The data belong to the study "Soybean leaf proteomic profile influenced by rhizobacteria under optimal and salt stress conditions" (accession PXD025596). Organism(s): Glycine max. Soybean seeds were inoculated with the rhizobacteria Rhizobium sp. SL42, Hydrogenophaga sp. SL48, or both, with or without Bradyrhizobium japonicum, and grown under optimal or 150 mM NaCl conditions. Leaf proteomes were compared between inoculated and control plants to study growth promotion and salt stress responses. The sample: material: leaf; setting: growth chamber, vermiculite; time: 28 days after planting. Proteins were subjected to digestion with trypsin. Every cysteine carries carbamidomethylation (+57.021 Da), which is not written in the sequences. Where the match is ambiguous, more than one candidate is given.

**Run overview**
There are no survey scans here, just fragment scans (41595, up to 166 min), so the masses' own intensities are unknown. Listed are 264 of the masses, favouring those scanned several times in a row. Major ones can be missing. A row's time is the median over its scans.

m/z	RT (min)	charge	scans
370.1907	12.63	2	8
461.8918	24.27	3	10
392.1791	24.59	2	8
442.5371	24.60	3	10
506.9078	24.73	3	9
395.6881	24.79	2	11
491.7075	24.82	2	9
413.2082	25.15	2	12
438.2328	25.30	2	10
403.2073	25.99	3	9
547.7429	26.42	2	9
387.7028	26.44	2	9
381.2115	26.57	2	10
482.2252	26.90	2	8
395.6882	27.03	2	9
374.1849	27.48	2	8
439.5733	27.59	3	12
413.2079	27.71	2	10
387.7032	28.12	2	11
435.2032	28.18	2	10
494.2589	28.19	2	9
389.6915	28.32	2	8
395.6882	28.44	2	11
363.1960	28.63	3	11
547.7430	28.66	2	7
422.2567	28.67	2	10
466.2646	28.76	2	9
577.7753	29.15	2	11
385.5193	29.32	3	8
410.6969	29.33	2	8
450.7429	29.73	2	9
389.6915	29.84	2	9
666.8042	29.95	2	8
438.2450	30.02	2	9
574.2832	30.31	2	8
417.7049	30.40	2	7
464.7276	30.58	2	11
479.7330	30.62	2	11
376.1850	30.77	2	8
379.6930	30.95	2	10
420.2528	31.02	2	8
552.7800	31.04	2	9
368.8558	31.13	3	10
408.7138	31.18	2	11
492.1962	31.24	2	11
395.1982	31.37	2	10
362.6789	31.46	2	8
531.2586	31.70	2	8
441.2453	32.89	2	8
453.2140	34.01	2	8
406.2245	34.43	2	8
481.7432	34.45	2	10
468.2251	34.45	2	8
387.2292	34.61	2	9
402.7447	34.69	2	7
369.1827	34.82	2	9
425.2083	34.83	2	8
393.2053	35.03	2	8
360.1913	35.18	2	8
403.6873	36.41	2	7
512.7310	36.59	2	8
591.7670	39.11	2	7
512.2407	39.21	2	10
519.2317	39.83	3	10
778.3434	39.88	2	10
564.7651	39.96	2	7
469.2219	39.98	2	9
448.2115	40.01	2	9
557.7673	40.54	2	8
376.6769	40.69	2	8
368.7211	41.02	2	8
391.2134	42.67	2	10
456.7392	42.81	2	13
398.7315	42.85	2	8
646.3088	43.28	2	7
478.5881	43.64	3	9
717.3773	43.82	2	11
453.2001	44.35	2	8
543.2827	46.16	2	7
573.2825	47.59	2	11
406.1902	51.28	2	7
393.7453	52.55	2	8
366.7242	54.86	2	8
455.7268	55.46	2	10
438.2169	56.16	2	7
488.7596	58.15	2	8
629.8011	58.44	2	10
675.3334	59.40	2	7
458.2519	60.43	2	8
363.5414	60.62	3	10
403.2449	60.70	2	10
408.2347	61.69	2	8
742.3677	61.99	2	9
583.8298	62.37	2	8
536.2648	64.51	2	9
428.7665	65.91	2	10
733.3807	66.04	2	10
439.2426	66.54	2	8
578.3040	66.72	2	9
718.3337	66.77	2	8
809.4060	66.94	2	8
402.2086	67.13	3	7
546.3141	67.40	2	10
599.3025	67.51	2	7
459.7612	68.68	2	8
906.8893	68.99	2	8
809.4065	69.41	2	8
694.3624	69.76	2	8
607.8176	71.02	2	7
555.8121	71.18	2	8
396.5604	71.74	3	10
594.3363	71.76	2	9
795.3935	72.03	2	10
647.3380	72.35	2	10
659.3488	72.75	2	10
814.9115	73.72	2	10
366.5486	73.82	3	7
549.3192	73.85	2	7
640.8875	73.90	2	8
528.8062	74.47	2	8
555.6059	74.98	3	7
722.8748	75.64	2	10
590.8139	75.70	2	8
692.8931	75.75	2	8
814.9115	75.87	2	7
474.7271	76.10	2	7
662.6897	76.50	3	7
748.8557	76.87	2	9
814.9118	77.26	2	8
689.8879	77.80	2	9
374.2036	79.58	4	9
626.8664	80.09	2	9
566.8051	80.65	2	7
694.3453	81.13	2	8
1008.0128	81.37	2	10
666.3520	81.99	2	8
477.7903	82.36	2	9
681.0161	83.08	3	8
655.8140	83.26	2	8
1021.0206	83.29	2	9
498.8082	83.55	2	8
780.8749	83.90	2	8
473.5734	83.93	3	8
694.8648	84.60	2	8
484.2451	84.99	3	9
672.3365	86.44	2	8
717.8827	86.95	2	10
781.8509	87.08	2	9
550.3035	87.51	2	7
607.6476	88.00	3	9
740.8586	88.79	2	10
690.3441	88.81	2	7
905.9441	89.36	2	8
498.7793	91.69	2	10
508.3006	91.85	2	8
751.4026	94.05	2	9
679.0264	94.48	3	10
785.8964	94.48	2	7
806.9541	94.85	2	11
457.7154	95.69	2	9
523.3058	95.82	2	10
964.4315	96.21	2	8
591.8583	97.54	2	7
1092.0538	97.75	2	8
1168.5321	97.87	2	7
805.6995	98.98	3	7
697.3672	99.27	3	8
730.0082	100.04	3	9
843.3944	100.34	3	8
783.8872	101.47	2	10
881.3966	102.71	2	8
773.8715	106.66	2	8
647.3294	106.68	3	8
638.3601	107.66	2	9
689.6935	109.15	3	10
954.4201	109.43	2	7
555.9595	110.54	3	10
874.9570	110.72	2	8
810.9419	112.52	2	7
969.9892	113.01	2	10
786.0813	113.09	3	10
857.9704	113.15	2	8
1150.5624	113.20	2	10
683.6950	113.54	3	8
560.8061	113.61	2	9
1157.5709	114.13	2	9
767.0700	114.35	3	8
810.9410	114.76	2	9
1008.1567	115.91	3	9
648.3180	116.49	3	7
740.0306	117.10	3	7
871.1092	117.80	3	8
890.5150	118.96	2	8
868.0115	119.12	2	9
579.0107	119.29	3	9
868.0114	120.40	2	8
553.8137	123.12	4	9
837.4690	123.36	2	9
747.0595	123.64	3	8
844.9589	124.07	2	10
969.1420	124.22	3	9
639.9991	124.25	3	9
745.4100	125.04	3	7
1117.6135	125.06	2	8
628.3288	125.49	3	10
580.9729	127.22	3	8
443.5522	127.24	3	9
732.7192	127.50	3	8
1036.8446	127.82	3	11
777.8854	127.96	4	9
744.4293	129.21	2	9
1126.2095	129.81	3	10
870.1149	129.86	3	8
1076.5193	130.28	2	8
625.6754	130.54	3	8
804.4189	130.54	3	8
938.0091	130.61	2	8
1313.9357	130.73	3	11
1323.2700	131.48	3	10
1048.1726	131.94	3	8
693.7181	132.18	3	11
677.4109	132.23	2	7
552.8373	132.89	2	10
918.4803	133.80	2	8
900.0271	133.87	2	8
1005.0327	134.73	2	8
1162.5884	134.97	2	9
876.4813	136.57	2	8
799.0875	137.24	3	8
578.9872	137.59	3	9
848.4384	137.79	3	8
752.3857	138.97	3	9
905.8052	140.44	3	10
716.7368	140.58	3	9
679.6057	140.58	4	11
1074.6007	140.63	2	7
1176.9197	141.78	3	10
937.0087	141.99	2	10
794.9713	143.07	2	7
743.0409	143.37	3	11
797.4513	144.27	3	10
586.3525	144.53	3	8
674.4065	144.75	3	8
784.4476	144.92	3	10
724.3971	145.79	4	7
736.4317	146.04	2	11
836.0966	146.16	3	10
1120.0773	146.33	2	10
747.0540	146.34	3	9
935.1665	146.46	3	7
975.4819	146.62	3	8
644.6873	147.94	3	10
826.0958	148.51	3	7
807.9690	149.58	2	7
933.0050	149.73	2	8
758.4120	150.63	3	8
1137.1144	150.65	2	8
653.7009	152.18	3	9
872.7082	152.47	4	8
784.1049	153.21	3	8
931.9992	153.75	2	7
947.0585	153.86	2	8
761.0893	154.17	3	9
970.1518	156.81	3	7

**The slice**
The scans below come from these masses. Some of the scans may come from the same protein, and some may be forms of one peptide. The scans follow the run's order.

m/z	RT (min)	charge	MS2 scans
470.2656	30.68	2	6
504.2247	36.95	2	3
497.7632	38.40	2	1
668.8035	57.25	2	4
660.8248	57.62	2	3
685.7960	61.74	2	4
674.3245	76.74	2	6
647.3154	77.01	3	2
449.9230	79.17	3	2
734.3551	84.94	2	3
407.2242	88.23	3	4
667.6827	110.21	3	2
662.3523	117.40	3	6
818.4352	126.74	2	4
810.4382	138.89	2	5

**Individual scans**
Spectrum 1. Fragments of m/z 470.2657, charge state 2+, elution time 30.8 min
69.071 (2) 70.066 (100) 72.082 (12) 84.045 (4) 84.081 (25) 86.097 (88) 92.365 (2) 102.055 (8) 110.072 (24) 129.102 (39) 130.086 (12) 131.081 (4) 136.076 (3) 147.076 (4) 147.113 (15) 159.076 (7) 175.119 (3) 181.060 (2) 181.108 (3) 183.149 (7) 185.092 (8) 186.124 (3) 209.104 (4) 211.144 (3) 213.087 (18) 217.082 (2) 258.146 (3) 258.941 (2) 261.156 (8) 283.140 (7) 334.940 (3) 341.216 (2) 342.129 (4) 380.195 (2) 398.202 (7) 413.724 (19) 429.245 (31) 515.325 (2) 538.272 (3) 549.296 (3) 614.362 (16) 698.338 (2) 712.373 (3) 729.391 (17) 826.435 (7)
Fragment annotation: y1 = 147.113; y2 = 261.156; y4 = 429.245; y6 = 614.362; y7 = 729.391; y8 = 826.435; y8²⁺ = 413.724; b2 = 211.144; y1-H2O = 129.102; y1-NH3 = 130.086; a2 = 183.149; int PD-CO = 185.092; int GK = 186.124; int PD = 213.087; int PAN = 283.140; int PDGK = 398.202; imm(P) = 70.066; imm(K-NH3) = 84.081; imm(L/I) = 86.097
Leading candidate: IPDGKPANK (99%)
Protein: inorganic diphosphatase (LOC100798544, I1M2J1)

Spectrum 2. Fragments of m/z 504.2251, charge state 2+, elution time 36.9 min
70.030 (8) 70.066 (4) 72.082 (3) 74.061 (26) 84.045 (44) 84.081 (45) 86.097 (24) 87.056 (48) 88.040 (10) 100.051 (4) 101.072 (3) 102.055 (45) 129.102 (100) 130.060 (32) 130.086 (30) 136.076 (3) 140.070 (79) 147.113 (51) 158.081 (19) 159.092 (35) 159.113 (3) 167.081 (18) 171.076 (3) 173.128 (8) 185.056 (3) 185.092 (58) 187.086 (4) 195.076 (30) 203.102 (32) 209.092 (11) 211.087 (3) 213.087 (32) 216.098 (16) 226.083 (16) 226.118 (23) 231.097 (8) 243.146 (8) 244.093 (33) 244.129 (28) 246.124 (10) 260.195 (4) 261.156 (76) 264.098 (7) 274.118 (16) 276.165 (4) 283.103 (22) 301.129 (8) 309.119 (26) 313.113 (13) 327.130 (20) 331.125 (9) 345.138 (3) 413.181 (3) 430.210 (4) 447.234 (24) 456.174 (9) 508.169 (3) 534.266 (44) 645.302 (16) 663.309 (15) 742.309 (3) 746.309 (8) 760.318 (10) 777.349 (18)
Fragment annotation: y1 = 147.113; y2 = 261.156; y3 = 447.234; y4 = 534.266; y5 = 663.309; y6 = 777.349; b2 = 231.097; b3 = 345.138; y1-H2O = 129.102; y1-NH3 = 130.086; y2-H2O = 243.146; y2-NH3 = 244.129; y3-NH3 = 430.210; y5-H2O = 645.302; y6-NH3 = 760.318; b2-H2O = 213.087; b3-H2O = 327.130; b4-H2O = 456.174; a1 = 102.055; a2 = 203.102; int NES-H2O = 313.113; int NES = 331.125; imm(T) = 74.061; imm(E-H2O) = 84.045; imm(K-NH3) = 84.081; imm(N) = 87.056; imm(W) = 159.092
Leading candidate: ETNESWNK (99%)
Protein: inorganic diphosphatase (LOC100798544, I1M2J1)

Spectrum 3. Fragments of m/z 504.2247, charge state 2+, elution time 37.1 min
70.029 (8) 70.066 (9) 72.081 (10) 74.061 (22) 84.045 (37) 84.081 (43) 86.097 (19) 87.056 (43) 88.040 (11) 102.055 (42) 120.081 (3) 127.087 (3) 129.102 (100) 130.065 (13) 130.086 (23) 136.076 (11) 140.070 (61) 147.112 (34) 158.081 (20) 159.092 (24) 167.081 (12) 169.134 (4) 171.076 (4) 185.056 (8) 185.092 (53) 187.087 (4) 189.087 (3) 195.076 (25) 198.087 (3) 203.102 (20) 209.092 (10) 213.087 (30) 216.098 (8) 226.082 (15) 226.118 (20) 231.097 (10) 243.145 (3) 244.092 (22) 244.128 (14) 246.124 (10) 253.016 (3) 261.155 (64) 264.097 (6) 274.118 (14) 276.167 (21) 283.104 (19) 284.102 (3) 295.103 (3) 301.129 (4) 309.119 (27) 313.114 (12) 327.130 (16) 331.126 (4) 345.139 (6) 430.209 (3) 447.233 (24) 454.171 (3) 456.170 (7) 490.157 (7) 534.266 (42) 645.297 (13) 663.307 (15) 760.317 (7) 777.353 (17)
The same precursor as scan 2 and at about the same time. Shared peaks include that scan's b2, b3, y1, y2, y3, y4, y5 and y6.
Fragment annotation: y1 = 147.112; y2 = 261.155; y3 = 447.233; y4 = 534.266; y5 = 663.307; y6 = 777.353; b2 = 231.097; b3 = 345.139; y1-H2O = 129.102; y1-NH3 = 130.086; y2-H2O = 243.145; y2-NH3 = 244.128; y3-NH3 = 430.209; y5-H2O = 645.297; y6-NH3 = 760.317; b2-H2O = 213.087; b3-H2O = 327.130; b4-H2O = 456.170; a1 = 102.055; a2 = 203.102; int NES-H2O = 313.114; int NES = 331.126; imm(T) = 74.061; imm(E-H2O) = 84.045; imm(K-NH3) = 84.081; imm(N) = 87.056; imm(W) = 159.092
Leading candidate: ETNESWNK (99%)
Protein: inorganic diphosphatase (LOC100798544, I1M2J1)

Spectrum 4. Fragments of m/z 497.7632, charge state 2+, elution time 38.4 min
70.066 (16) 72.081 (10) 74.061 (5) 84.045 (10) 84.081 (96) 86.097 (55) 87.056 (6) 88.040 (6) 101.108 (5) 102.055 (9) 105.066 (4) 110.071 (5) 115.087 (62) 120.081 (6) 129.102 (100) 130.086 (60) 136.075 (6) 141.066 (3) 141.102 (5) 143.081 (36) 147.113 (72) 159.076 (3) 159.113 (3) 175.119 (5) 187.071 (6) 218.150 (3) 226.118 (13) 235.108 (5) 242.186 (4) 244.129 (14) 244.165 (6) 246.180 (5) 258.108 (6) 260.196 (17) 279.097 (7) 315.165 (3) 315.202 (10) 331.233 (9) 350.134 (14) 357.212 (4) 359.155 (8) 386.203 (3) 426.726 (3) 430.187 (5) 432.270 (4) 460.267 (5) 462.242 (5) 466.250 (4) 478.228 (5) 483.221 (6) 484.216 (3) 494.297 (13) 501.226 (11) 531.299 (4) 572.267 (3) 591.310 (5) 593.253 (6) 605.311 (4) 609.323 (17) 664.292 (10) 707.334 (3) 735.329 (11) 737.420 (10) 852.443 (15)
Fragment annotation: y1 = 147.113; y2 = 260.196; y3 = 331.233; y4 = 494.297; y5 = 609.323; y6 = 737.420; y7 = 852.443; y7²⁺ = 426.726; y8²⁺ = 462.242; b2 = 143.081; b3 = 258.108; b4 = 386.203; b5 = 501.226; b6 = 664.292; b7 = 735.329; y1-H2O = 129.102; y1-NH3 = 130.086; y2-H2O = 242.186; y5-H2O = 591.310; b5-H2O = 483.221; a2 = 115.087; a7 = 707.334; int AD-CO = 159.076; int AD = 187.071; int YA = 235.108; int DK = 244.129; int DY = 279.097; int ADK = 315.165; int DYA = 350.134; int DKD = 359.155; int KDYA = 478.228; imm(K-NH3) = 84.081; imm(L/I) = 86.097; imm(D) = 88.040; imm(K) = 101.108; imm(Y) = 136.075
Leading candidate: AADKDYALK (99%)
Protein: inorganic diphosphatase (LOC100798544, I1M2J1) (or a close relative)

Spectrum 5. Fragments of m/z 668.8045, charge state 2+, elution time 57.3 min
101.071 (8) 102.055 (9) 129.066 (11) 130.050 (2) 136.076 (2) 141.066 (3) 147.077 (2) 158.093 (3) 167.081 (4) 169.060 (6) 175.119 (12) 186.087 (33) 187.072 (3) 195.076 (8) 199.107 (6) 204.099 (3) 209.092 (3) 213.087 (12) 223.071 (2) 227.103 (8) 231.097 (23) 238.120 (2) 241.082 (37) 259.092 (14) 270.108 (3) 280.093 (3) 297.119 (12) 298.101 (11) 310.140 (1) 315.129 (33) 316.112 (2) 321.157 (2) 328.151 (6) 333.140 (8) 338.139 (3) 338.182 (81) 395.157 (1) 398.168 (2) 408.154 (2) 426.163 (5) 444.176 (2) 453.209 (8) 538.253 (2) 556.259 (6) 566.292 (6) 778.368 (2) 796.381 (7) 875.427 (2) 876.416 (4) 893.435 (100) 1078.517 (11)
Fragment annotation: y1 = 175.119; y2 = 338.182; y3 = 453.209; y4 = 566.292; y6 = 796.381; y7 = 893.435; y9 = 1078.517; b2 = 259.092; b3 = 316.112; b4 = 444.176; y1-NH3 = 158.093; y2-NH3 = 321.157; y6-H2O = 778.368; y7-H2O = 875.427; y7-NH3 = 876.416; b2-H2O = 241.082; b3-H2O = 298.101; b4-H2O = 426.163; a1 = 102.055; a2 = 231.097; int EG-H2O = 169.060; int GQ = 186.087; int EG = 187.072; int PE-CO = 199.107; int PE-H2O = 209.092; int PE = 227.103; int EGQ-H2O = 297.119; int PET-H2O = 310.140; int EGQ = 315.129; int PET = 328.151; int PETLD = 556.259; imm(Q) = 101.071; imm(Y) = 136.076
Leading candidate: EEGQPETLDYR (99%)
Protein: a variant or close relative of inorganic diphosphatase (LOC100798544, I1M2J1)

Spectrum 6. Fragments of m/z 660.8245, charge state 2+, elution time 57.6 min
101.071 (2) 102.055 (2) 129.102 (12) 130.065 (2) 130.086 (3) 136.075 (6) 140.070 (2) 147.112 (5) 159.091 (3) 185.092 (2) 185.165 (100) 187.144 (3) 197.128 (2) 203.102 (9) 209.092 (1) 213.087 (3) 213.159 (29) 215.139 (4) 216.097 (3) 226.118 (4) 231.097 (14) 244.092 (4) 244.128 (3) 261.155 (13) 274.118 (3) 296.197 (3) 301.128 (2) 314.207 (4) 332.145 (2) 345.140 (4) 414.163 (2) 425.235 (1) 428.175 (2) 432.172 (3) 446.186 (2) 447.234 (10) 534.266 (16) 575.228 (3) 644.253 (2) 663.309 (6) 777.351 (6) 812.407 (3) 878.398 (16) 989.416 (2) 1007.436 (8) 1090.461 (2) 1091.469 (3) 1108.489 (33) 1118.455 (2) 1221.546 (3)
Against scan 2, the neutral mass is about 313.20 Da heavier. Shared peaks include scan 2's y1, y2, y3, y4, y5 and y6.
Fragment annotation: y1 = 147.112; y2 = 261.155; y3 = 447.234; y4 = 534.266; y5 = 663.309; y6 = 777.351; y7 = 878.398; y8 = 1007.436; y9 = 1108.489; b2 = 213.159; b3 = 314.207; y1-H2O = 129.102; y1-NH3 = 130.086; y2-NH3 = 244.128; y9-NH3 = 1091.469; b3-H2O = 296.197; b4-H2O = 425.235; a2 = 185.165; int IT-CO = 187.144; int IT-H2O = 197.128; int TE-CO = 203.102; int TE-H2O = 213.087; int IT = 215.139; int TN = 216.097; int TE = 231.097; int NE = 244.092; int SW = 274.118; int WN = 301.128; int TET = 332.145; int ETN = 345.140; int TNES = 432.172; int TETN = 446.186; imm(E) = 102.055; imm(W) = 159.091
Leading candidate: VITETNESWNK (99%)
Protein: inorganic diphosphatase (LOC100798544, I1M2J1)

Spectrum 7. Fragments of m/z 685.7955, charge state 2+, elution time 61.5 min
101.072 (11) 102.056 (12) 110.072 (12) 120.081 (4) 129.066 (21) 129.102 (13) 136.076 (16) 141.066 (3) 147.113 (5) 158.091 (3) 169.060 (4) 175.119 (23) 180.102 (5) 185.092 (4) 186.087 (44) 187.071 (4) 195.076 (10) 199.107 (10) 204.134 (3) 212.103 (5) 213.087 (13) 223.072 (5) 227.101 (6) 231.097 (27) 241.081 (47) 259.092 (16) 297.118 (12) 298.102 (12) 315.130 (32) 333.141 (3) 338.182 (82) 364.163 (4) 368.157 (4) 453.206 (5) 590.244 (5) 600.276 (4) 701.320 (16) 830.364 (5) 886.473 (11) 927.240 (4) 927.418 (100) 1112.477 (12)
Fragment annotation: y1 = 175.119; y2 = 338.182; y3 = 453.206; y4 = 600.276; y5 = 701.320; y6 = 830.364; y7 = 927.418; b2 = 259.092; y1-NH3 = 158.091; b2-H2O = 241.081; b3-H2O = 298.102; a1 = 102.056; a2 = 231.097; int EG-H2O = 169.060; int GQ = 186.087; int EG = 187.071; int PE-CO = 199.107; int PE = 227.101; int EGQ-H2O = 297.118; int EGQ = 315.130; int PETFD = 590.244; imm(Q) = 101.072; imm(F) = 120.081; imm(Y) = 136.076
Leading candidate: EEGQPETFDYR (99%)
Protein: inorganic diphosphatase (LOC100798544, I1M2J1)

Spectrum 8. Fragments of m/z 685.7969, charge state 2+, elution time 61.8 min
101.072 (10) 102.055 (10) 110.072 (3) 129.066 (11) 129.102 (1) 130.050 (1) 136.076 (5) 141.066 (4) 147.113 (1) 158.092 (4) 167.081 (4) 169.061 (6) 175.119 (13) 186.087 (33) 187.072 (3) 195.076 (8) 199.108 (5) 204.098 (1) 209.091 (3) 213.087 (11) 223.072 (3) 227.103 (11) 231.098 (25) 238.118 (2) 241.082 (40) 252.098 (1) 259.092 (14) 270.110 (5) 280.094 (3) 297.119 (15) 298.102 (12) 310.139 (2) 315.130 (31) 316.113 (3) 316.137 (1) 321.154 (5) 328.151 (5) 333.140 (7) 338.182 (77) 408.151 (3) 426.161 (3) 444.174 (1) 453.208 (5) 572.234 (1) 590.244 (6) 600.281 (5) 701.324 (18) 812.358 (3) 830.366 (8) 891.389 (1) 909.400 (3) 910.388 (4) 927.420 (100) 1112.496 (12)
Same precursor as scan 7 and at about the same time. The peaks in common include that scan's b2, y1, y2, y3, y4, y5, y6 and y7.
Fragment annotation: y1 = 175.119; y2 = 338.182; y3 = 453.208; y4 = 600.281; y5 = 701.324; y6 = 830.366; y7 = 927.420; y9 = 1112.496; b2 = 259.092; b3 = 316.113; b4 = 444.174; y1-NH3 = 158.092; y2-NH3 = 321.154; y6-H2O = 812.358; y7-NH3 = 910.388; b2-H2O = 241.082; b3-H2O = 298.102; b4-H2O = 426.161; a1 = 102.055; a2 = 231.098; int EG-H2O = 169.061; int GQ = 186.087; int EG = 187.072; int PE-CO = 199.108; int PE-H2O = 209.091; int PE = 227.103; int EGQ-H2O = 297.119; int PET-H2O = 310.139; int EGQ = 315.130; int PET = 328.151; int PETFD = 590.244; imm(Q) = 101.072; imm(Y) = 136.076
Leading candidate: EEGQPETFDYR (99%)
Protein: inorganic diphosphatase (LOC100798544, I1M2J1)

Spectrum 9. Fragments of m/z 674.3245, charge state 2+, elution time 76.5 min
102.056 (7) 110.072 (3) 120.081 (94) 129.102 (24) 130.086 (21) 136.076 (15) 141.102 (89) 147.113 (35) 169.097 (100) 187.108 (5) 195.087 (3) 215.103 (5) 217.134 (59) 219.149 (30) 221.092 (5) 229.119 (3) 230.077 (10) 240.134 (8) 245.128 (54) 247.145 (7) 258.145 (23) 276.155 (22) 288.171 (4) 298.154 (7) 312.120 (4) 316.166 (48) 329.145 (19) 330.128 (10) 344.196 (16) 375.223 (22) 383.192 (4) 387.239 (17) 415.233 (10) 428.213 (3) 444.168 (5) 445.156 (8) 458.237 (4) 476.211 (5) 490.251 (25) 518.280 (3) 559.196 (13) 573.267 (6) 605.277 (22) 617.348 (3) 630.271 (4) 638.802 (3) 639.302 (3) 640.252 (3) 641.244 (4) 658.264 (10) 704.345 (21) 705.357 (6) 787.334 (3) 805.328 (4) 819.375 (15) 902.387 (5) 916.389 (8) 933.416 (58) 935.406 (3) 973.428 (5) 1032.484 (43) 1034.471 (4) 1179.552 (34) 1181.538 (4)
Fragment annotation: y1 = 147.113; y2 = 276.155; y3 = 375.223; y4 = 490.251; y5 = 605.277; y6 = 704.345; y7 = 819.375; y8 = 933.416; y9 = 1032.484; y10 = 1179.552; y11²⁺ = 638.802; b2 = 169.097; b3 = 316.166; b4 = 415.233; b9 = 973.428; y1-H2O = 129.102; y1-NH3 = 130.086; y2-H2O = 258.145; y8-NH3 = 916.389; b3-H2O = 298.154; a2 = 141.102; a3 = 288.171; a4 = 387.239; int DV-CO = 187.108; int DV = 215.103; int PF-CO = 217.134; int FV-CO = 219.149; int VE = 229.119; int ND = 230.077; int PF = 245.128; int FV = 247.145; int VND = 329.145; int DVD = 330.128; int PFV = 344.196; int VNDV = 428.213; int DVDD = 445.156; int PFVN = 458.237; int FVND = 476.211; int PFVND = 573.267; imm(E) = 102.056; imm(F) = 120.081; y11²⁺ M+1 = 639.302
Leading candidate: APFVNDVDDVEK (99%)
Protein: inorganic diphosphatase (LOC100798544, I1M2J1)

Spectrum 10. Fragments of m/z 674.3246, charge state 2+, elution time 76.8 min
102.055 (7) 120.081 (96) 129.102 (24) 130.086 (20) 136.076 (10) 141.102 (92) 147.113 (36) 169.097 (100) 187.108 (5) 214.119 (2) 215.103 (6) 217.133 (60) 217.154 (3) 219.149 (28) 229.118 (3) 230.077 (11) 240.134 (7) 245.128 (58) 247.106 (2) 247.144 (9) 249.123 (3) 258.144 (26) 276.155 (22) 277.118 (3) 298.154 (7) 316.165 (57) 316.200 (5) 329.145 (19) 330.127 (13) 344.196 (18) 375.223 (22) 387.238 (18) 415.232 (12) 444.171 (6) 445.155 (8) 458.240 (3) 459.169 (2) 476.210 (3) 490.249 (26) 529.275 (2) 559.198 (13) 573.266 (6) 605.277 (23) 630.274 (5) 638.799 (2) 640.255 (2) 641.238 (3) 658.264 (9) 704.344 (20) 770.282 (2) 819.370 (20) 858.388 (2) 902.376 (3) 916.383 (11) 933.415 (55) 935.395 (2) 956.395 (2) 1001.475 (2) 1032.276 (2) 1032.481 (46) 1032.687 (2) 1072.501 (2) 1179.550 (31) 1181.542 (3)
Same precursor as scan 9 and at about the same time. The peaks in common include that scan's y4, y5, y6, y7, y8, y9, y10 and y11²⁺.
Fragment annotation: y1 = 147.113; y2 = 276.155; y3 = 375.223; y4 = 490.249; y5 = 605.277; y6 = 704.344; y7 = 819.370; y8 = 933.415; y9 = 1032.481; y10 = 1179.550; y11²⁺ = 638.799; b2 = 169.097; b3 = 316.165; b4 = 415.232; b5 = 529.275; b8 = 858.388; b10 = 1072.501; y1-H2O = 129.102; y1-NH3 = 130.086; y2-H2O = 258.144; y8-NH3 = 916.383; b3-H2O = 298.154; b9-NH3 = 956.395; a2 = 141.102; a4 = 387.238; int DV-CO = 187.108; int VN = 214.119; int DV = 215.103; int PF-CO = 217.133; int FV-CO = 219.149; int VE = 229.118; int ND = 230.077; int PF = 245.128; int FV = 247.144; int VND = 329.145; int DVD = 330.127; int PFV = 344.196; int NDVD = 444.171; int DVDD = 445.155; int PFVN = 458.240; int DDVE = 459.169; int FVND = 476.210; int PFVND = 573.266; imm(E) = 102.055; imm(F) = 120.081
Leading candidate: APFVNDVDDVEK (99%)
Protein: inorganic diphosphatase (LOC100798544, I1M2J1)

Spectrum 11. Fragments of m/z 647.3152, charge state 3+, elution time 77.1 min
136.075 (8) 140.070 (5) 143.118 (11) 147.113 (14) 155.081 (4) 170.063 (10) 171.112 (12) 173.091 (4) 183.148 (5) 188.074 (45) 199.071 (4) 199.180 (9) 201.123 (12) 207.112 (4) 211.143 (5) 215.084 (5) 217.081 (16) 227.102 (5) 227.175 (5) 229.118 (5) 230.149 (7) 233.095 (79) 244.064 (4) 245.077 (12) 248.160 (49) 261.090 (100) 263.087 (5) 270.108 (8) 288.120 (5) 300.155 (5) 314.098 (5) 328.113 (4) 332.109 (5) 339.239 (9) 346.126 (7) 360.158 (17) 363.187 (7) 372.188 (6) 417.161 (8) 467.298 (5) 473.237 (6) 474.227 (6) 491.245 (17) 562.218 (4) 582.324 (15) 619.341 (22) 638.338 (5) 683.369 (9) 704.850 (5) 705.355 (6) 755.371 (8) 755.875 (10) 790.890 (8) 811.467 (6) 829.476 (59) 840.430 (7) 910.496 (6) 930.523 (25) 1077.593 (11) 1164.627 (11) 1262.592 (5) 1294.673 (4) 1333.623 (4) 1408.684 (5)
Fragment annotation: y1 = 147.113; y2 = 248.160; y3 = 363.187; y4 = 491.245; y5 = 619.341; y7 = 829.476; y8 = 930.523; y9 = 1077.593; y10 = 1164.627; y12 = 1408.684; y12²⁺ = 704.850; y13²⁺ = 755.371; y14²⁺ = 790.890; y15²⁺ = 840.430; b2 = 261.090; b3 = 360.158; y2-H2O = 230.149; y3-H2O²⁺ = 173.091; y4-H2O = 473.237; y7-H2O = 811.467; a2 = 233.095; int VA-CO = 143.118; int VA = 171.112; int PI-CO = 183.148; int TD-H2O = 199.071; int EV-CO = 201.123; int PI = 211.143; int TD = 217.081; int EV = 229.118; int DE = 245.077; int ATD-H2O = 270.108; int ATD = 288.120; int EVA = 300.155; int DES-H2O = 314.098; int TDE-H2O = 328.113; int DES = 332.109; int PIK = 339.239; int TDE = 346.126; int KQD = 372.188; int ATDE = 417.161; int PIKQ = 467.298; int PIKQD = 582.324; int PIKQDT = 683.369; y12²⁺ M+1 = 705.355; y13²⁺ M+1 = 755.875
Leading candidate: MEVATDESFTPIKQDTK (99%)
Protein: inorganic diphosphatase (LOC100798544, I1M2J1)

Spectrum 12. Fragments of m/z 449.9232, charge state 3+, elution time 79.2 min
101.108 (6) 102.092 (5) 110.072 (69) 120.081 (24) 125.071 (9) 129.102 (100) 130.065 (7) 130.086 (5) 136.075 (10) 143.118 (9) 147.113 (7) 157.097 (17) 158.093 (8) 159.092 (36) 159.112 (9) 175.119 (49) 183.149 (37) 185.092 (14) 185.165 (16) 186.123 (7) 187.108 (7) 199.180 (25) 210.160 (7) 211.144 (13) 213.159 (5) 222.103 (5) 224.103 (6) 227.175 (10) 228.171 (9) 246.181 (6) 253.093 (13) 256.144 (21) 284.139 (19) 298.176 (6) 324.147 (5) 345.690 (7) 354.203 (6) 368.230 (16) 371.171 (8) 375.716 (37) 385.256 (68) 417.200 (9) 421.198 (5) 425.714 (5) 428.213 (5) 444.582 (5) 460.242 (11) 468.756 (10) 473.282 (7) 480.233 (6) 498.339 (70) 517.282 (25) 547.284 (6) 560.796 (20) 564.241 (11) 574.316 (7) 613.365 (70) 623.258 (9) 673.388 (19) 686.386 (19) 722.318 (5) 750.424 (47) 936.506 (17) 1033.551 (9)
Fragment annotation: y1 = 175.119; y3 = 385.256; y4 = 498.339; y5 = 613.365; y6 = 750.424; y6²⁺ = 375.716; y7 = 936.506; y7²⁺ = 468.756; y8 = 1033.551; y8²⁺ = 517.282; y9²⁺ = 560.796; b2 = 228.171; b7²⁺ = 425.714; y1-NH3 = 158.093; y3-NH3 = 368.230; y7-NH3²⁺ = 460.242; b2-H2O = 210.160; b2-NH3 = 211.144; b3-NH3 = 298.176; b7-NH3²⁺ = 417.200; a1 = 101.108; int SP-CO = 157.097; int VS-CO = 159.112; int SP = 185.092; int VS = 187.108; int HD = 253.093; int PW-CO = 256.144; int PW = 284.139; int WH = 324.147; int SPW = 371.171; int PWH = 421.198; imm(H) = 110.072; imm(W) = 159.092
Leading candidate: KVSPWHDIPLR (99%)
Protein: inorganic diphosphatase (LOC100798544, I1M2J1)

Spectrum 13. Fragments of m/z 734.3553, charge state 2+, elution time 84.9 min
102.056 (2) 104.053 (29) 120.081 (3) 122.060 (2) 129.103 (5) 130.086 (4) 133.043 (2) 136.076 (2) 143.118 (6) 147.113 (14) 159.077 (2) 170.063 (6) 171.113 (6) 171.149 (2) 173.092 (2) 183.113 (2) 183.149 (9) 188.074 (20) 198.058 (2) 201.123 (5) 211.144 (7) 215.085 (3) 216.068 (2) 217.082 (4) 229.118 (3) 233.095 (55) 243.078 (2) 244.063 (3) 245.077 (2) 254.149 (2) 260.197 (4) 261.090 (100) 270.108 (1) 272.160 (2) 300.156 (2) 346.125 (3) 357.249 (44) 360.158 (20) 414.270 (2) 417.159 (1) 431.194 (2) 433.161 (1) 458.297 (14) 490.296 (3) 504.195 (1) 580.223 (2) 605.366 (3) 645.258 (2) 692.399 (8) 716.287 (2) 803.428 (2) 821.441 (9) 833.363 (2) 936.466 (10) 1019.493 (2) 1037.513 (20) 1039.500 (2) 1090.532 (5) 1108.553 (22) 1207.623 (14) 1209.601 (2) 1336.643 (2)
Against scan 11, the neutral mass is about 472.23 Da lighter. Shared peaks include scan 11's b2, b3 and y1. Moved by the same mass: that scan's y7 to 357.249 (y3 here), y8 to 458.297 (y4 here), y9 to 605.366 (y5 here), y10 to 692.399 (y6 here), y12 to 936.466 (y8 here).
Fragment annotation: y1 = 147.113; y2 = 260.197; y3 = 357.249; y4 = 458.297; y5 = 605.366; y6 = 692.399; y7 = 821.441; y8 = 936.466; y9 = 1037.513; y10 = 1108.553; y11 = 1207.623; b2 = 261.090; b3 = 360.158; b4 = 431.194; y1-H2O = 129.103; y1-NH3 = 130.086; y7-H2O = 803.428; y10-H2O = 1090.532; b2-H2O = 243.078; a2 = 233.095; int VA-CO = 143.118; int VA = 171.113; int AT = 173.092; int PI-CO = 183.149; int EV-CO = 201.123; int PI = 211.144; int TD = 217.082; int EV = 229.118; int DE = 245.077; int VAT-H2O = 254.149; int VAT = 272.160; int EVA = 300.156; int TDE = 346.125; int ATDE = 417.159; imm(E) = 102.056; imm(M) = 104.053; imm(F) = 120.081
Leading candidate: MEVATDESFTPIK (99%)
Protein: inorganic diphosphatase (LOC100798544, I1M2J1)

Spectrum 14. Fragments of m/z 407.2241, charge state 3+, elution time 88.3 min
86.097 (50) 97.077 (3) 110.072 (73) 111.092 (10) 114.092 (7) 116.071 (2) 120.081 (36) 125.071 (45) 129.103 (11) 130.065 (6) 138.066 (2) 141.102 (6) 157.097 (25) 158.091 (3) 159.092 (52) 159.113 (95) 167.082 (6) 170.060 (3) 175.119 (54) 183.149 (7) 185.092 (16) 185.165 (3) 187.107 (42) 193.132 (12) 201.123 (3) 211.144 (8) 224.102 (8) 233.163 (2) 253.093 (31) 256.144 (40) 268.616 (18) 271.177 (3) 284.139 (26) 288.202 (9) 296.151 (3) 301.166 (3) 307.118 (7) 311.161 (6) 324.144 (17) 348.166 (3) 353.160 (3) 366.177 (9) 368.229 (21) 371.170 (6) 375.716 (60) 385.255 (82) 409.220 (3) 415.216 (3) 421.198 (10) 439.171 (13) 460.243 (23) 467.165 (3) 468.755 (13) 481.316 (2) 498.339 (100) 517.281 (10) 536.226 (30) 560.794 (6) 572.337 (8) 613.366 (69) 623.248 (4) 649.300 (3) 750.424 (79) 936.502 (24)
Relative to scan 12, the neutral mass is about 128.10 Da lighter. Shared peaks include scan 12's y4, y5, y6, y6²⁺, y7, y7²⁺, y8²⁺ and y9²⁺.
Fragment annotation: y1 = 175.119; y2 = 288.202; y3 = 385.255; y3²⁺ = 193.132; y4 = 498.339; y5 = 613.366; y6 = 750.424; y6²⁺ = 375.716; y7 = 936.502; y7²⁺ = 468.755; y8²⁺ = 517.281; y9²⁺ = 560.794; b2 = 187.107; y1-NH3 = 158.091; y2-NH3 = 271.177; y3-NH3 = 368.229; y4-NH3 = 481.316; y7-NH3²⁺ = 460.243; a2 = 159.113; int SP-CO = 157.097; int SP-H2O = 167.082; int IP-CO = 183.149; int SP = 185.092; int IP = 211.144; int HD = 253.093; int PW-CO = 256.144; int PW = 284.139; int WH-CO = 296.151; int WH = 324.144; int SPW-H2O = 353.160; int HDI = 366.177; int SPW = 371.170; int PWH = 421.198; int WHD = 439.171; int PWHD = 536.226; imm(L/I) = 86.097; imm(H) = 110.072; imm(W) = 159.092
Leading candidate: VSPWHDIPLR (99%)
Protein: inorganic diphosphatase (LOC100798544, I1M2J1)

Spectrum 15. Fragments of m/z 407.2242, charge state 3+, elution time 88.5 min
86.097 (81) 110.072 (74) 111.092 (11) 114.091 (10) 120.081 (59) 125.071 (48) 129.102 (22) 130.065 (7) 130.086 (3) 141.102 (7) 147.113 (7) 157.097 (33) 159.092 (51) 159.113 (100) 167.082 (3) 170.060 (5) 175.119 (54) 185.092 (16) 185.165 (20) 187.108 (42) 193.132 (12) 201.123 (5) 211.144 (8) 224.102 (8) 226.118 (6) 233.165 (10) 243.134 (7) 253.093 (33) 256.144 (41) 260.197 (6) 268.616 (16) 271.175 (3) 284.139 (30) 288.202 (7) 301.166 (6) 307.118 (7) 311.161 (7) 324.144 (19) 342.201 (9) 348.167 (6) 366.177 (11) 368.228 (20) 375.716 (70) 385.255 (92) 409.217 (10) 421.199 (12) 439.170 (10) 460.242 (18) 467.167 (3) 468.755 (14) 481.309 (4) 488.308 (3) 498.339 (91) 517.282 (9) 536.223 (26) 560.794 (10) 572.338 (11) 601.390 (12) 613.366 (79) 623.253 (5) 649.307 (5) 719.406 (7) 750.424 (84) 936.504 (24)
The same precursor as scan 14 and at about the same time. Shared peaks include scan 14's y4, y5, y6, y6²⁺, y7, y7²⁺, y8²⁺ and y9²⁺.
Fragment annotation: y1 = 175.119; y2 = 288.202; y3 = 385.255; y3²⁺ = 193.132; y4 = 498.339; y5 = 613.366; y6 = 750.424; y6²⁺ = 375.716; y7 = 936.504; y7²⁺ = 468.755; y8²⁺ = 517.282; y9²⁺ = 560.794; b2 = 187.108; y2-NH3 = 271.175; y3-NH3 = 368.228; y4-NH3 = 481.309; y7-NH3²⁺ = 460.242; a2 = 159.113; int SP-CO = 157.097; int SP-H2O = 167.082; int SP = 185.092; int IP = 211.144; int HD = 253.093; int PW-CO = 256.144; int PW = 284.139; int WH = 324.144; int HDI = 366.177; int PWH = 421.199; int WHD = 439.170; int PWHD = 536.223; int PWHDI = 649.307; imm(L/I) = 86.097; imm(H) = 110.072; imm(W) = 159.092
Leading candidate: VSPWHDIPLR (99%)
Protein: inorganic diphosphatase (LOC100798544, I1M2J1)

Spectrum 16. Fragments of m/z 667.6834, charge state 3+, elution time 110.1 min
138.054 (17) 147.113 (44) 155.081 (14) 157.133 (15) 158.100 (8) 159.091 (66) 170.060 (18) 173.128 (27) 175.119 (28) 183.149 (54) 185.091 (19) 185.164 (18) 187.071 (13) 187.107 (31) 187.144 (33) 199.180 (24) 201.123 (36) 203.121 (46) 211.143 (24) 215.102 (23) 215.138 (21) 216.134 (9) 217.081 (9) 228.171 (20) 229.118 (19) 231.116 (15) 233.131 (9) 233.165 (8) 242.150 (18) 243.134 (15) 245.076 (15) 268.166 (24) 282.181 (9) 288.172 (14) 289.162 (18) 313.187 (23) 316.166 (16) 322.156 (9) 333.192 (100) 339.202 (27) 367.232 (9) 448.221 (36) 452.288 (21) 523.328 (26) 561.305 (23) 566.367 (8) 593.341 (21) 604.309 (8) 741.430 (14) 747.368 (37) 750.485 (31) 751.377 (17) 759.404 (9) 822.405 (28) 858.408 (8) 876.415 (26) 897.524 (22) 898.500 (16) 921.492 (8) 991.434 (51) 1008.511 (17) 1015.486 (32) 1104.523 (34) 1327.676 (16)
Fragment annotation: y1 = 147.113; y2 = 333.192; y3 = 448.221; y4 = 561.305; y6 = 747.368; y7 = 876.415; y8 = 991.434; y9 = 1104.523; b2 = 228.171; b6 = 566.367; b8 = 750.485; b9 = 897.524; y2-NH3 = 316.166; y7-H2O = 858.408; b2-NH3 = 211.143; b8-NH3²⁺ = 367.232; int LGA = 242.150; int PLG = 268.166; int GALA = 313.187; int PLGA = 339.202; int PLGAL = 452.288; int PLGALA = 523.328; imm(W) = 159.091
Leading candidate: VKPLGALAM[+15.9949]IDEGELDWK (99%)
Protein: inorganic diphosphatase (LOC100798544, I1M2J1)

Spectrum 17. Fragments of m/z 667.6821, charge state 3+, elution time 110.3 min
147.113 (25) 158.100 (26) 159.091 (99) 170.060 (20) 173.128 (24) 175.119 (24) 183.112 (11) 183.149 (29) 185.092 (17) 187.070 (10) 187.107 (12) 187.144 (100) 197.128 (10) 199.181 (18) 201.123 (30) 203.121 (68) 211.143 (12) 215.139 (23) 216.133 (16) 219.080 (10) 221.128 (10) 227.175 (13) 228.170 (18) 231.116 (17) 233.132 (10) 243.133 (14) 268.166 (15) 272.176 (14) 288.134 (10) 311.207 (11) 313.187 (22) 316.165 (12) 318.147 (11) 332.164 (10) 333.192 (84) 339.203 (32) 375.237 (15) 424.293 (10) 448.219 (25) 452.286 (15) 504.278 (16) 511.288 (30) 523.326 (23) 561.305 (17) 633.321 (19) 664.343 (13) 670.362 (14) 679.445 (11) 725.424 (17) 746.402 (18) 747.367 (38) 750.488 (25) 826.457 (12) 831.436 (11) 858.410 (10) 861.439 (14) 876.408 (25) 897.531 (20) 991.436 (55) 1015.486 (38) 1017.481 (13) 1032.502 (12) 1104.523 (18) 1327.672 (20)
The same precursor as scan 16 and at about the same time. The peaks in common include scan 16's y1, y2, y3, y4, y6, y7, y8 and y9.
Fragment annotation: y1 = 147.113; y2 = 333.192; y3 = 448.219; y4 = 561.305; y6 = 747.367; y7 = 876.408; y8 = 991.436; y9 = 1104.523; b2 = 228.170; b7 = 679.445; b8 = 750.488; b9 = 897.531; y2-NH3 = 316.165; b2-NH3 = 211.143; int PLG = 268.166; int GALA = 313.187; int LAM[+15.9949] = 332.164; int PLGA = 339.203; int PLGAL = 452.286; int PLGALA = 523.326; imm(W) = 159.091
Leading candidate: VKPLGALAM[+15.9949]IDEGELDWK (99%)
Protein: inorganic diphosphatase (LOC100798544, I1M2J1)

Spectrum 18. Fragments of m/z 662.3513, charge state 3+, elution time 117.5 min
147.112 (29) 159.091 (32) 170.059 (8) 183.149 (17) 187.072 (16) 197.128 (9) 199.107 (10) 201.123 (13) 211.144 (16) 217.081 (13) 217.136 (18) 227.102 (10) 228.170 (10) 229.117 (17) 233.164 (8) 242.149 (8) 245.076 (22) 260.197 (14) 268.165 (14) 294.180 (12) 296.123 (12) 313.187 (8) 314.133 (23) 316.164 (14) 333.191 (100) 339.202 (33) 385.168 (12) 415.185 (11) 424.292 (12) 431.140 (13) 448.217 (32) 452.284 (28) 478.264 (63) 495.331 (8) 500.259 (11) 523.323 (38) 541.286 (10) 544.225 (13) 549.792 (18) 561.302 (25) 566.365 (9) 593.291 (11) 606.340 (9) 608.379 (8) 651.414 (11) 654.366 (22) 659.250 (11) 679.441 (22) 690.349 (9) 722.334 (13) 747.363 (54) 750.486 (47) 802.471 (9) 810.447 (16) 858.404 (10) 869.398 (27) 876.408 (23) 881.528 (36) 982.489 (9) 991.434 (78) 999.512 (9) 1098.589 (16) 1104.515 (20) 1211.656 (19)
Against scan 17, the neutral mass is about 15.99 Da lighter. The peaks in common include that scan's y1, y2, y3, y4, y6, y7, y8 and y9. Moved by the same mass: scan 17's b9 to 881.528.
Fragment annotation: y1 = 147.112; y2 = 333.191; y3 = 448.217; y4 = 561.302; y5 = 690.349; y6 = 747.363; y7 = 876.408; y8 = 991.434; y9 = 1104.515; b2 = 228.170; b5 = 495.331; b6 = 566.365; b8 = 750.486; b9 = 881.528; y2-NH3 = 316.164; y7-H2O = 858.404; b2-NH3 = 211.144; int EG = 187.072; int ID-CO = 201.123; int DE-CO = 217.081; int ID = 229.117; int LGA = 242.149; int DE = 245.076; int PLG = 268.165; int GALA = 313.187; int PLGA = 339.202; int IDEG = 415.185; int DEGE = 431.140; int PLGAL = 452.284; int PLGALA = 523.323; imm(W) = 159.091
Leading candidate: VKPLGALAMIDEGELDWK (99%)
Protein: inorganic diphosphatase (LOC100798544, I1M2J1)

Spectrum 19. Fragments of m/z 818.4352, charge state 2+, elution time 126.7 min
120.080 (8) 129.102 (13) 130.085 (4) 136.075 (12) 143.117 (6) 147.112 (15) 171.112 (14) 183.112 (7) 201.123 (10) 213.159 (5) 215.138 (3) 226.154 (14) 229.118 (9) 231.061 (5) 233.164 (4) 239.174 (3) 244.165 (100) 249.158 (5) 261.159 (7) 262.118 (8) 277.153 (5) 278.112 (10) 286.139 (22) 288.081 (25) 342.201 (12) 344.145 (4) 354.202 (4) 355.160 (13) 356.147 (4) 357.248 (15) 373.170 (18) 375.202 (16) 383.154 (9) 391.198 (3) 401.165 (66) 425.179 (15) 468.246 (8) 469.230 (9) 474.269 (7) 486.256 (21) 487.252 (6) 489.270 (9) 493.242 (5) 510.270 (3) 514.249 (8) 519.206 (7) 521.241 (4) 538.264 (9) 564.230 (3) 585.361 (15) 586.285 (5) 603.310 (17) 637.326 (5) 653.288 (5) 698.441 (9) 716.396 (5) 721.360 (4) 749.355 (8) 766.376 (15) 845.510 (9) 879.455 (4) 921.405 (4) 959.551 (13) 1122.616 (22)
Fragment annotation: y1 = 147.112; y2 = 244.165; y3 = 357.248; y5 = 585.361; y6 = 698.441; y7 = 845.510; y8 = 959.551; y9 = 1122.616; b2 = 171.112; b3 = 286.139; b4 = 401.165; b5 = 514.249; y1-H2O = 129.102; y1-NH3 = 130.085; y2-H2O = 226.154; b4-H2O = 383.154; a2 = 143.117; a4 = 373.170; a5 = 486.256; int DI-CO = 201.123; int IV = 213.159; int DI = 229.118; int DD = 231.061; int FI-CO = 233.164; int IY-CO = 249.158; int FI = 261.159; int NF = 262.118; int IY = 277.153; int YN = 278.112; int GDD = 288.081; int IVE = 342.201; int DDI = 344.145; int NFI = 375.202; int IYN = 391.198; int YNF = 425.179; int NFIV = 474.269; int FIVE = 489.270; int IYNF = 538.264; imm(F) = 120.080; imm(Y) = 136.075
Leading candidate: LGDDIYNFIVEIPK (99%)
Protein: a variant or close relative of inorganic diphosphatase (LOC100798544, I1M2J1)

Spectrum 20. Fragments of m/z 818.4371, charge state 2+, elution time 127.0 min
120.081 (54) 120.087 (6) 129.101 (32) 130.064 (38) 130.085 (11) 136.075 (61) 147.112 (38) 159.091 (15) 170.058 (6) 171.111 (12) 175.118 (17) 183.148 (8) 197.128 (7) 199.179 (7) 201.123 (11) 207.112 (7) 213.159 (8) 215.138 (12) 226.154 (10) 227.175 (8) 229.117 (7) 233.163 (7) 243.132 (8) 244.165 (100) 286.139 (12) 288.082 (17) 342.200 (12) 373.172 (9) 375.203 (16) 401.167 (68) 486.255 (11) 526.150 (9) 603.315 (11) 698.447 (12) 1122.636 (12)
The same precursor as scan 19 and at about the same time. Shared peaks include scan 19's b2, b3, b4, y1, y2, y6 and y9.
Fragment annotation: y1 = 147.112; y2 = 244.165; y6 = 698.447; y9 = 1122.636; b2 = 171.111; b3 = 286.139; b4 = 401.167; y1-H2O = 129.101; y1-NH3 = 130.085; y2-H2O = 226.154; a4 = 373.172; int DI-CO = 201.123; int IV = 213.159; int EI-CO = 215.138; int DI = 229.117; int EI = 243.132; int GDD = 288.082; int IVE = 342.200; int NFI = 375.203; imm(F) = 120.081; imm(Y) = 136.075
Leading candidate: LGDDIYNFIVEIPK (99%)
Protein: a variant or close relative of inorganic diphosphatase (LOC100798544, I1M2J1)

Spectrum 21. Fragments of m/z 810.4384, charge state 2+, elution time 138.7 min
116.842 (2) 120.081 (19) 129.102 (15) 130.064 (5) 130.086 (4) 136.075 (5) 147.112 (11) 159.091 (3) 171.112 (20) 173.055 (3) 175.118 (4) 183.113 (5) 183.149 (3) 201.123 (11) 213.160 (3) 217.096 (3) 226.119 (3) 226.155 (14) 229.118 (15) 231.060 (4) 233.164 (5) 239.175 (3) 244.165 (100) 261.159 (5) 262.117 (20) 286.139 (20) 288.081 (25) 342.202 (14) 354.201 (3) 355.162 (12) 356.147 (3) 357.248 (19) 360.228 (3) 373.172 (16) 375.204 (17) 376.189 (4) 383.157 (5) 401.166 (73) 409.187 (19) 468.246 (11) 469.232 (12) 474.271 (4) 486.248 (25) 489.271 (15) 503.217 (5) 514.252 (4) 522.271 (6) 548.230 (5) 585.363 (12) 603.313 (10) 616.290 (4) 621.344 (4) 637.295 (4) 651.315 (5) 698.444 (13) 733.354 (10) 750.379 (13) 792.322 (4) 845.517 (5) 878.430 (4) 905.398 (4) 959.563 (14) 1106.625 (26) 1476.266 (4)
Fragment annotation: y1 = 147.112; y2 = 244.165; y3 = 357.248; y5 = 585.363; y6 = 698.444; y7 = 845.517; y8 = 959.563; y9 = 1106.625; b2 = 171.112; b3 = 286.139; b4 = 401.166; b5 = 514.252; y1-H2O = 129.102; y1-NH3 = 130.086; y2-H2O = 226.155; b4-H2O = 383.157; b8-NH3 = 905.398; a4 = 373.172; int GD = 173.055; int DI-CO = 201.123; int IV = 213.160; int DI = 229.118; int DD = 231.060; int IF-CO = 233.164; int IF = 261.159; int FN = 262.117; int GDD = 288.081; int IVE = 342.202; int FIV = 360.228; int IFN = 375.204; int DIF = 376.189; int FNF = 409.187; int NFIV = 474.271; int FIVE = 489.271; int IFNF = 522.271; imm(F) = 120.081
Leading candidate: LGDDIFNFIVEIPK (99%)
Protein: inorganic diphosphatase (LOC100798544, I1M2J1)

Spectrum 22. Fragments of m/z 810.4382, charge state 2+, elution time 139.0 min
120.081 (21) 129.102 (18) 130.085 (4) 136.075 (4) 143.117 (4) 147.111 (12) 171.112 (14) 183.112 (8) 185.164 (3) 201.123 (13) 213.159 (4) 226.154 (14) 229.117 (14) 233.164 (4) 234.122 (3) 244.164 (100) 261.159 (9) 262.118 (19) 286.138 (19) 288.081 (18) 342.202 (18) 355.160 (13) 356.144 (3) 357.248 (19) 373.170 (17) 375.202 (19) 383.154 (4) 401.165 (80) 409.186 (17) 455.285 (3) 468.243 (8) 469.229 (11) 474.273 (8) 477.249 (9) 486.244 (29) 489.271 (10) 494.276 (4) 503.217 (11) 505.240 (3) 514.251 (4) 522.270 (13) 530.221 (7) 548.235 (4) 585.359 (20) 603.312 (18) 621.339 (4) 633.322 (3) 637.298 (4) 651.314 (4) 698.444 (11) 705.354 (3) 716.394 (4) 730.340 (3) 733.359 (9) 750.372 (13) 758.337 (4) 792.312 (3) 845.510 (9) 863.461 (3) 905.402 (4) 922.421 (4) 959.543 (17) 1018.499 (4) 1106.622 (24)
Same precursor as scan 21 and at about the same time. The peaks in common include that scan's y1, y2, y3, y5, y6, y7, y8 and y9.
Fragment annotation: y1 = 147.111; y2 = 244.164; y3 = 357.248; y5 = 585.359; y6 = 698.444; y7 = 845.510; y8 = 959.543; y9 = 1106.622; b2 = 171.112; b3 = 286.138; b4 = 401.165; b5 = 514.251; b8 = 922.421; y1-H2O = 129.102; y1-NH3 = 130.085; y2-H2O = 226.154; b4-H2O = 383.154; b7-NH3 = 758.337; b8-NH3 = 905.402; a2 = 143.117; a4 = 373.170; int IV-CO = 185.164; int DI-CO = 201.123; int IV = 213.159; int DI = 229.117; int IF-CO = 233.164; int FN-CO = 234.122; int IF = 261.159; int FN = 262.118; int GDD = 288.081; int IVE = 342.202; int IFN = 375.202; int FNF = 409.186; int IVEI = 455.285; int NFIV = 474.273; int FIVE = 489.271; int IFNF = 522.270; imm(F) = 120.081
Leading candidate: LGDDIFNFIVEIPK (99%)
Protein: inorganic diphosphatase (LOC100798544, I1M2J1)

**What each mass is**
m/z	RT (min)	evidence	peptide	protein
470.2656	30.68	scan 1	IPDGKPANK	inorganic diphosphatase (I1M2J1)
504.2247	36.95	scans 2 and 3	ETNESWNK	inorganic diphosphatase (I1M2J1)
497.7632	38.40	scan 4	AADKDYALK	inorganic diphosphatase (I1M2J1) (or a close relative)
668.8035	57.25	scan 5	EEGQPETLDYR	a variant or close relative of inorganic diphosphatase (I1M2J1)
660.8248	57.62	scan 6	VITETNESWNK	inorganic diphosphatase (I1M2J1)
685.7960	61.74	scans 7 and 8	EEGQPETFDYR	inorganic diphosphatase (I1M2J1)
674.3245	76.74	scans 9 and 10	APFVNDVDDVEK	inorganic diphosphatase (I1M2J1)
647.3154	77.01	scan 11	MEVATDESFTPIKQDTK	inorganic diphosphatase (I1M2J1)
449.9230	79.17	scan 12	KVSPWHDIPLR	inorganic diphosphatase (I1M2J1)
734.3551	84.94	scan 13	MEVATDESFTPIK	inorganic diphosphatase (I1M2J1)
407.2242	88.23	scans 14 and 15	VSPWHDIPLR	inorganic diphosphatase (I1M2J1)
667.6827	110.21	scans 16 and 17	VKPLGALAM[+15.9949]IDEGELDWK	inorganic diphosphatase (I1M2J1)
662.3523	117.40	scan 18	VKPLGALAMIDEGELDWK	inorganic diphosphatase (I1M2J1)
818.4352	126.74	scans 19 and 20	LGDDIYNFIVEIPK	a variant or close relative of inorganic diphosphatase (I1M2J1)
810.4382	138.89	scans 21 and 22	LGDDIFNFIVEIPK	inorganic diphosphatase (I1M2J1)

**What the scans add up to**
- Scans 1, 2, 3, 4, 5, 6, 7, 8, 9, 10, 11, 12, 13, 14, 15, 16, 17, 18, 19, 20, 21 and 22: 14 peptides of inorganic diphosphatase (LOC100798544, I1M2J1) or of its close relatives.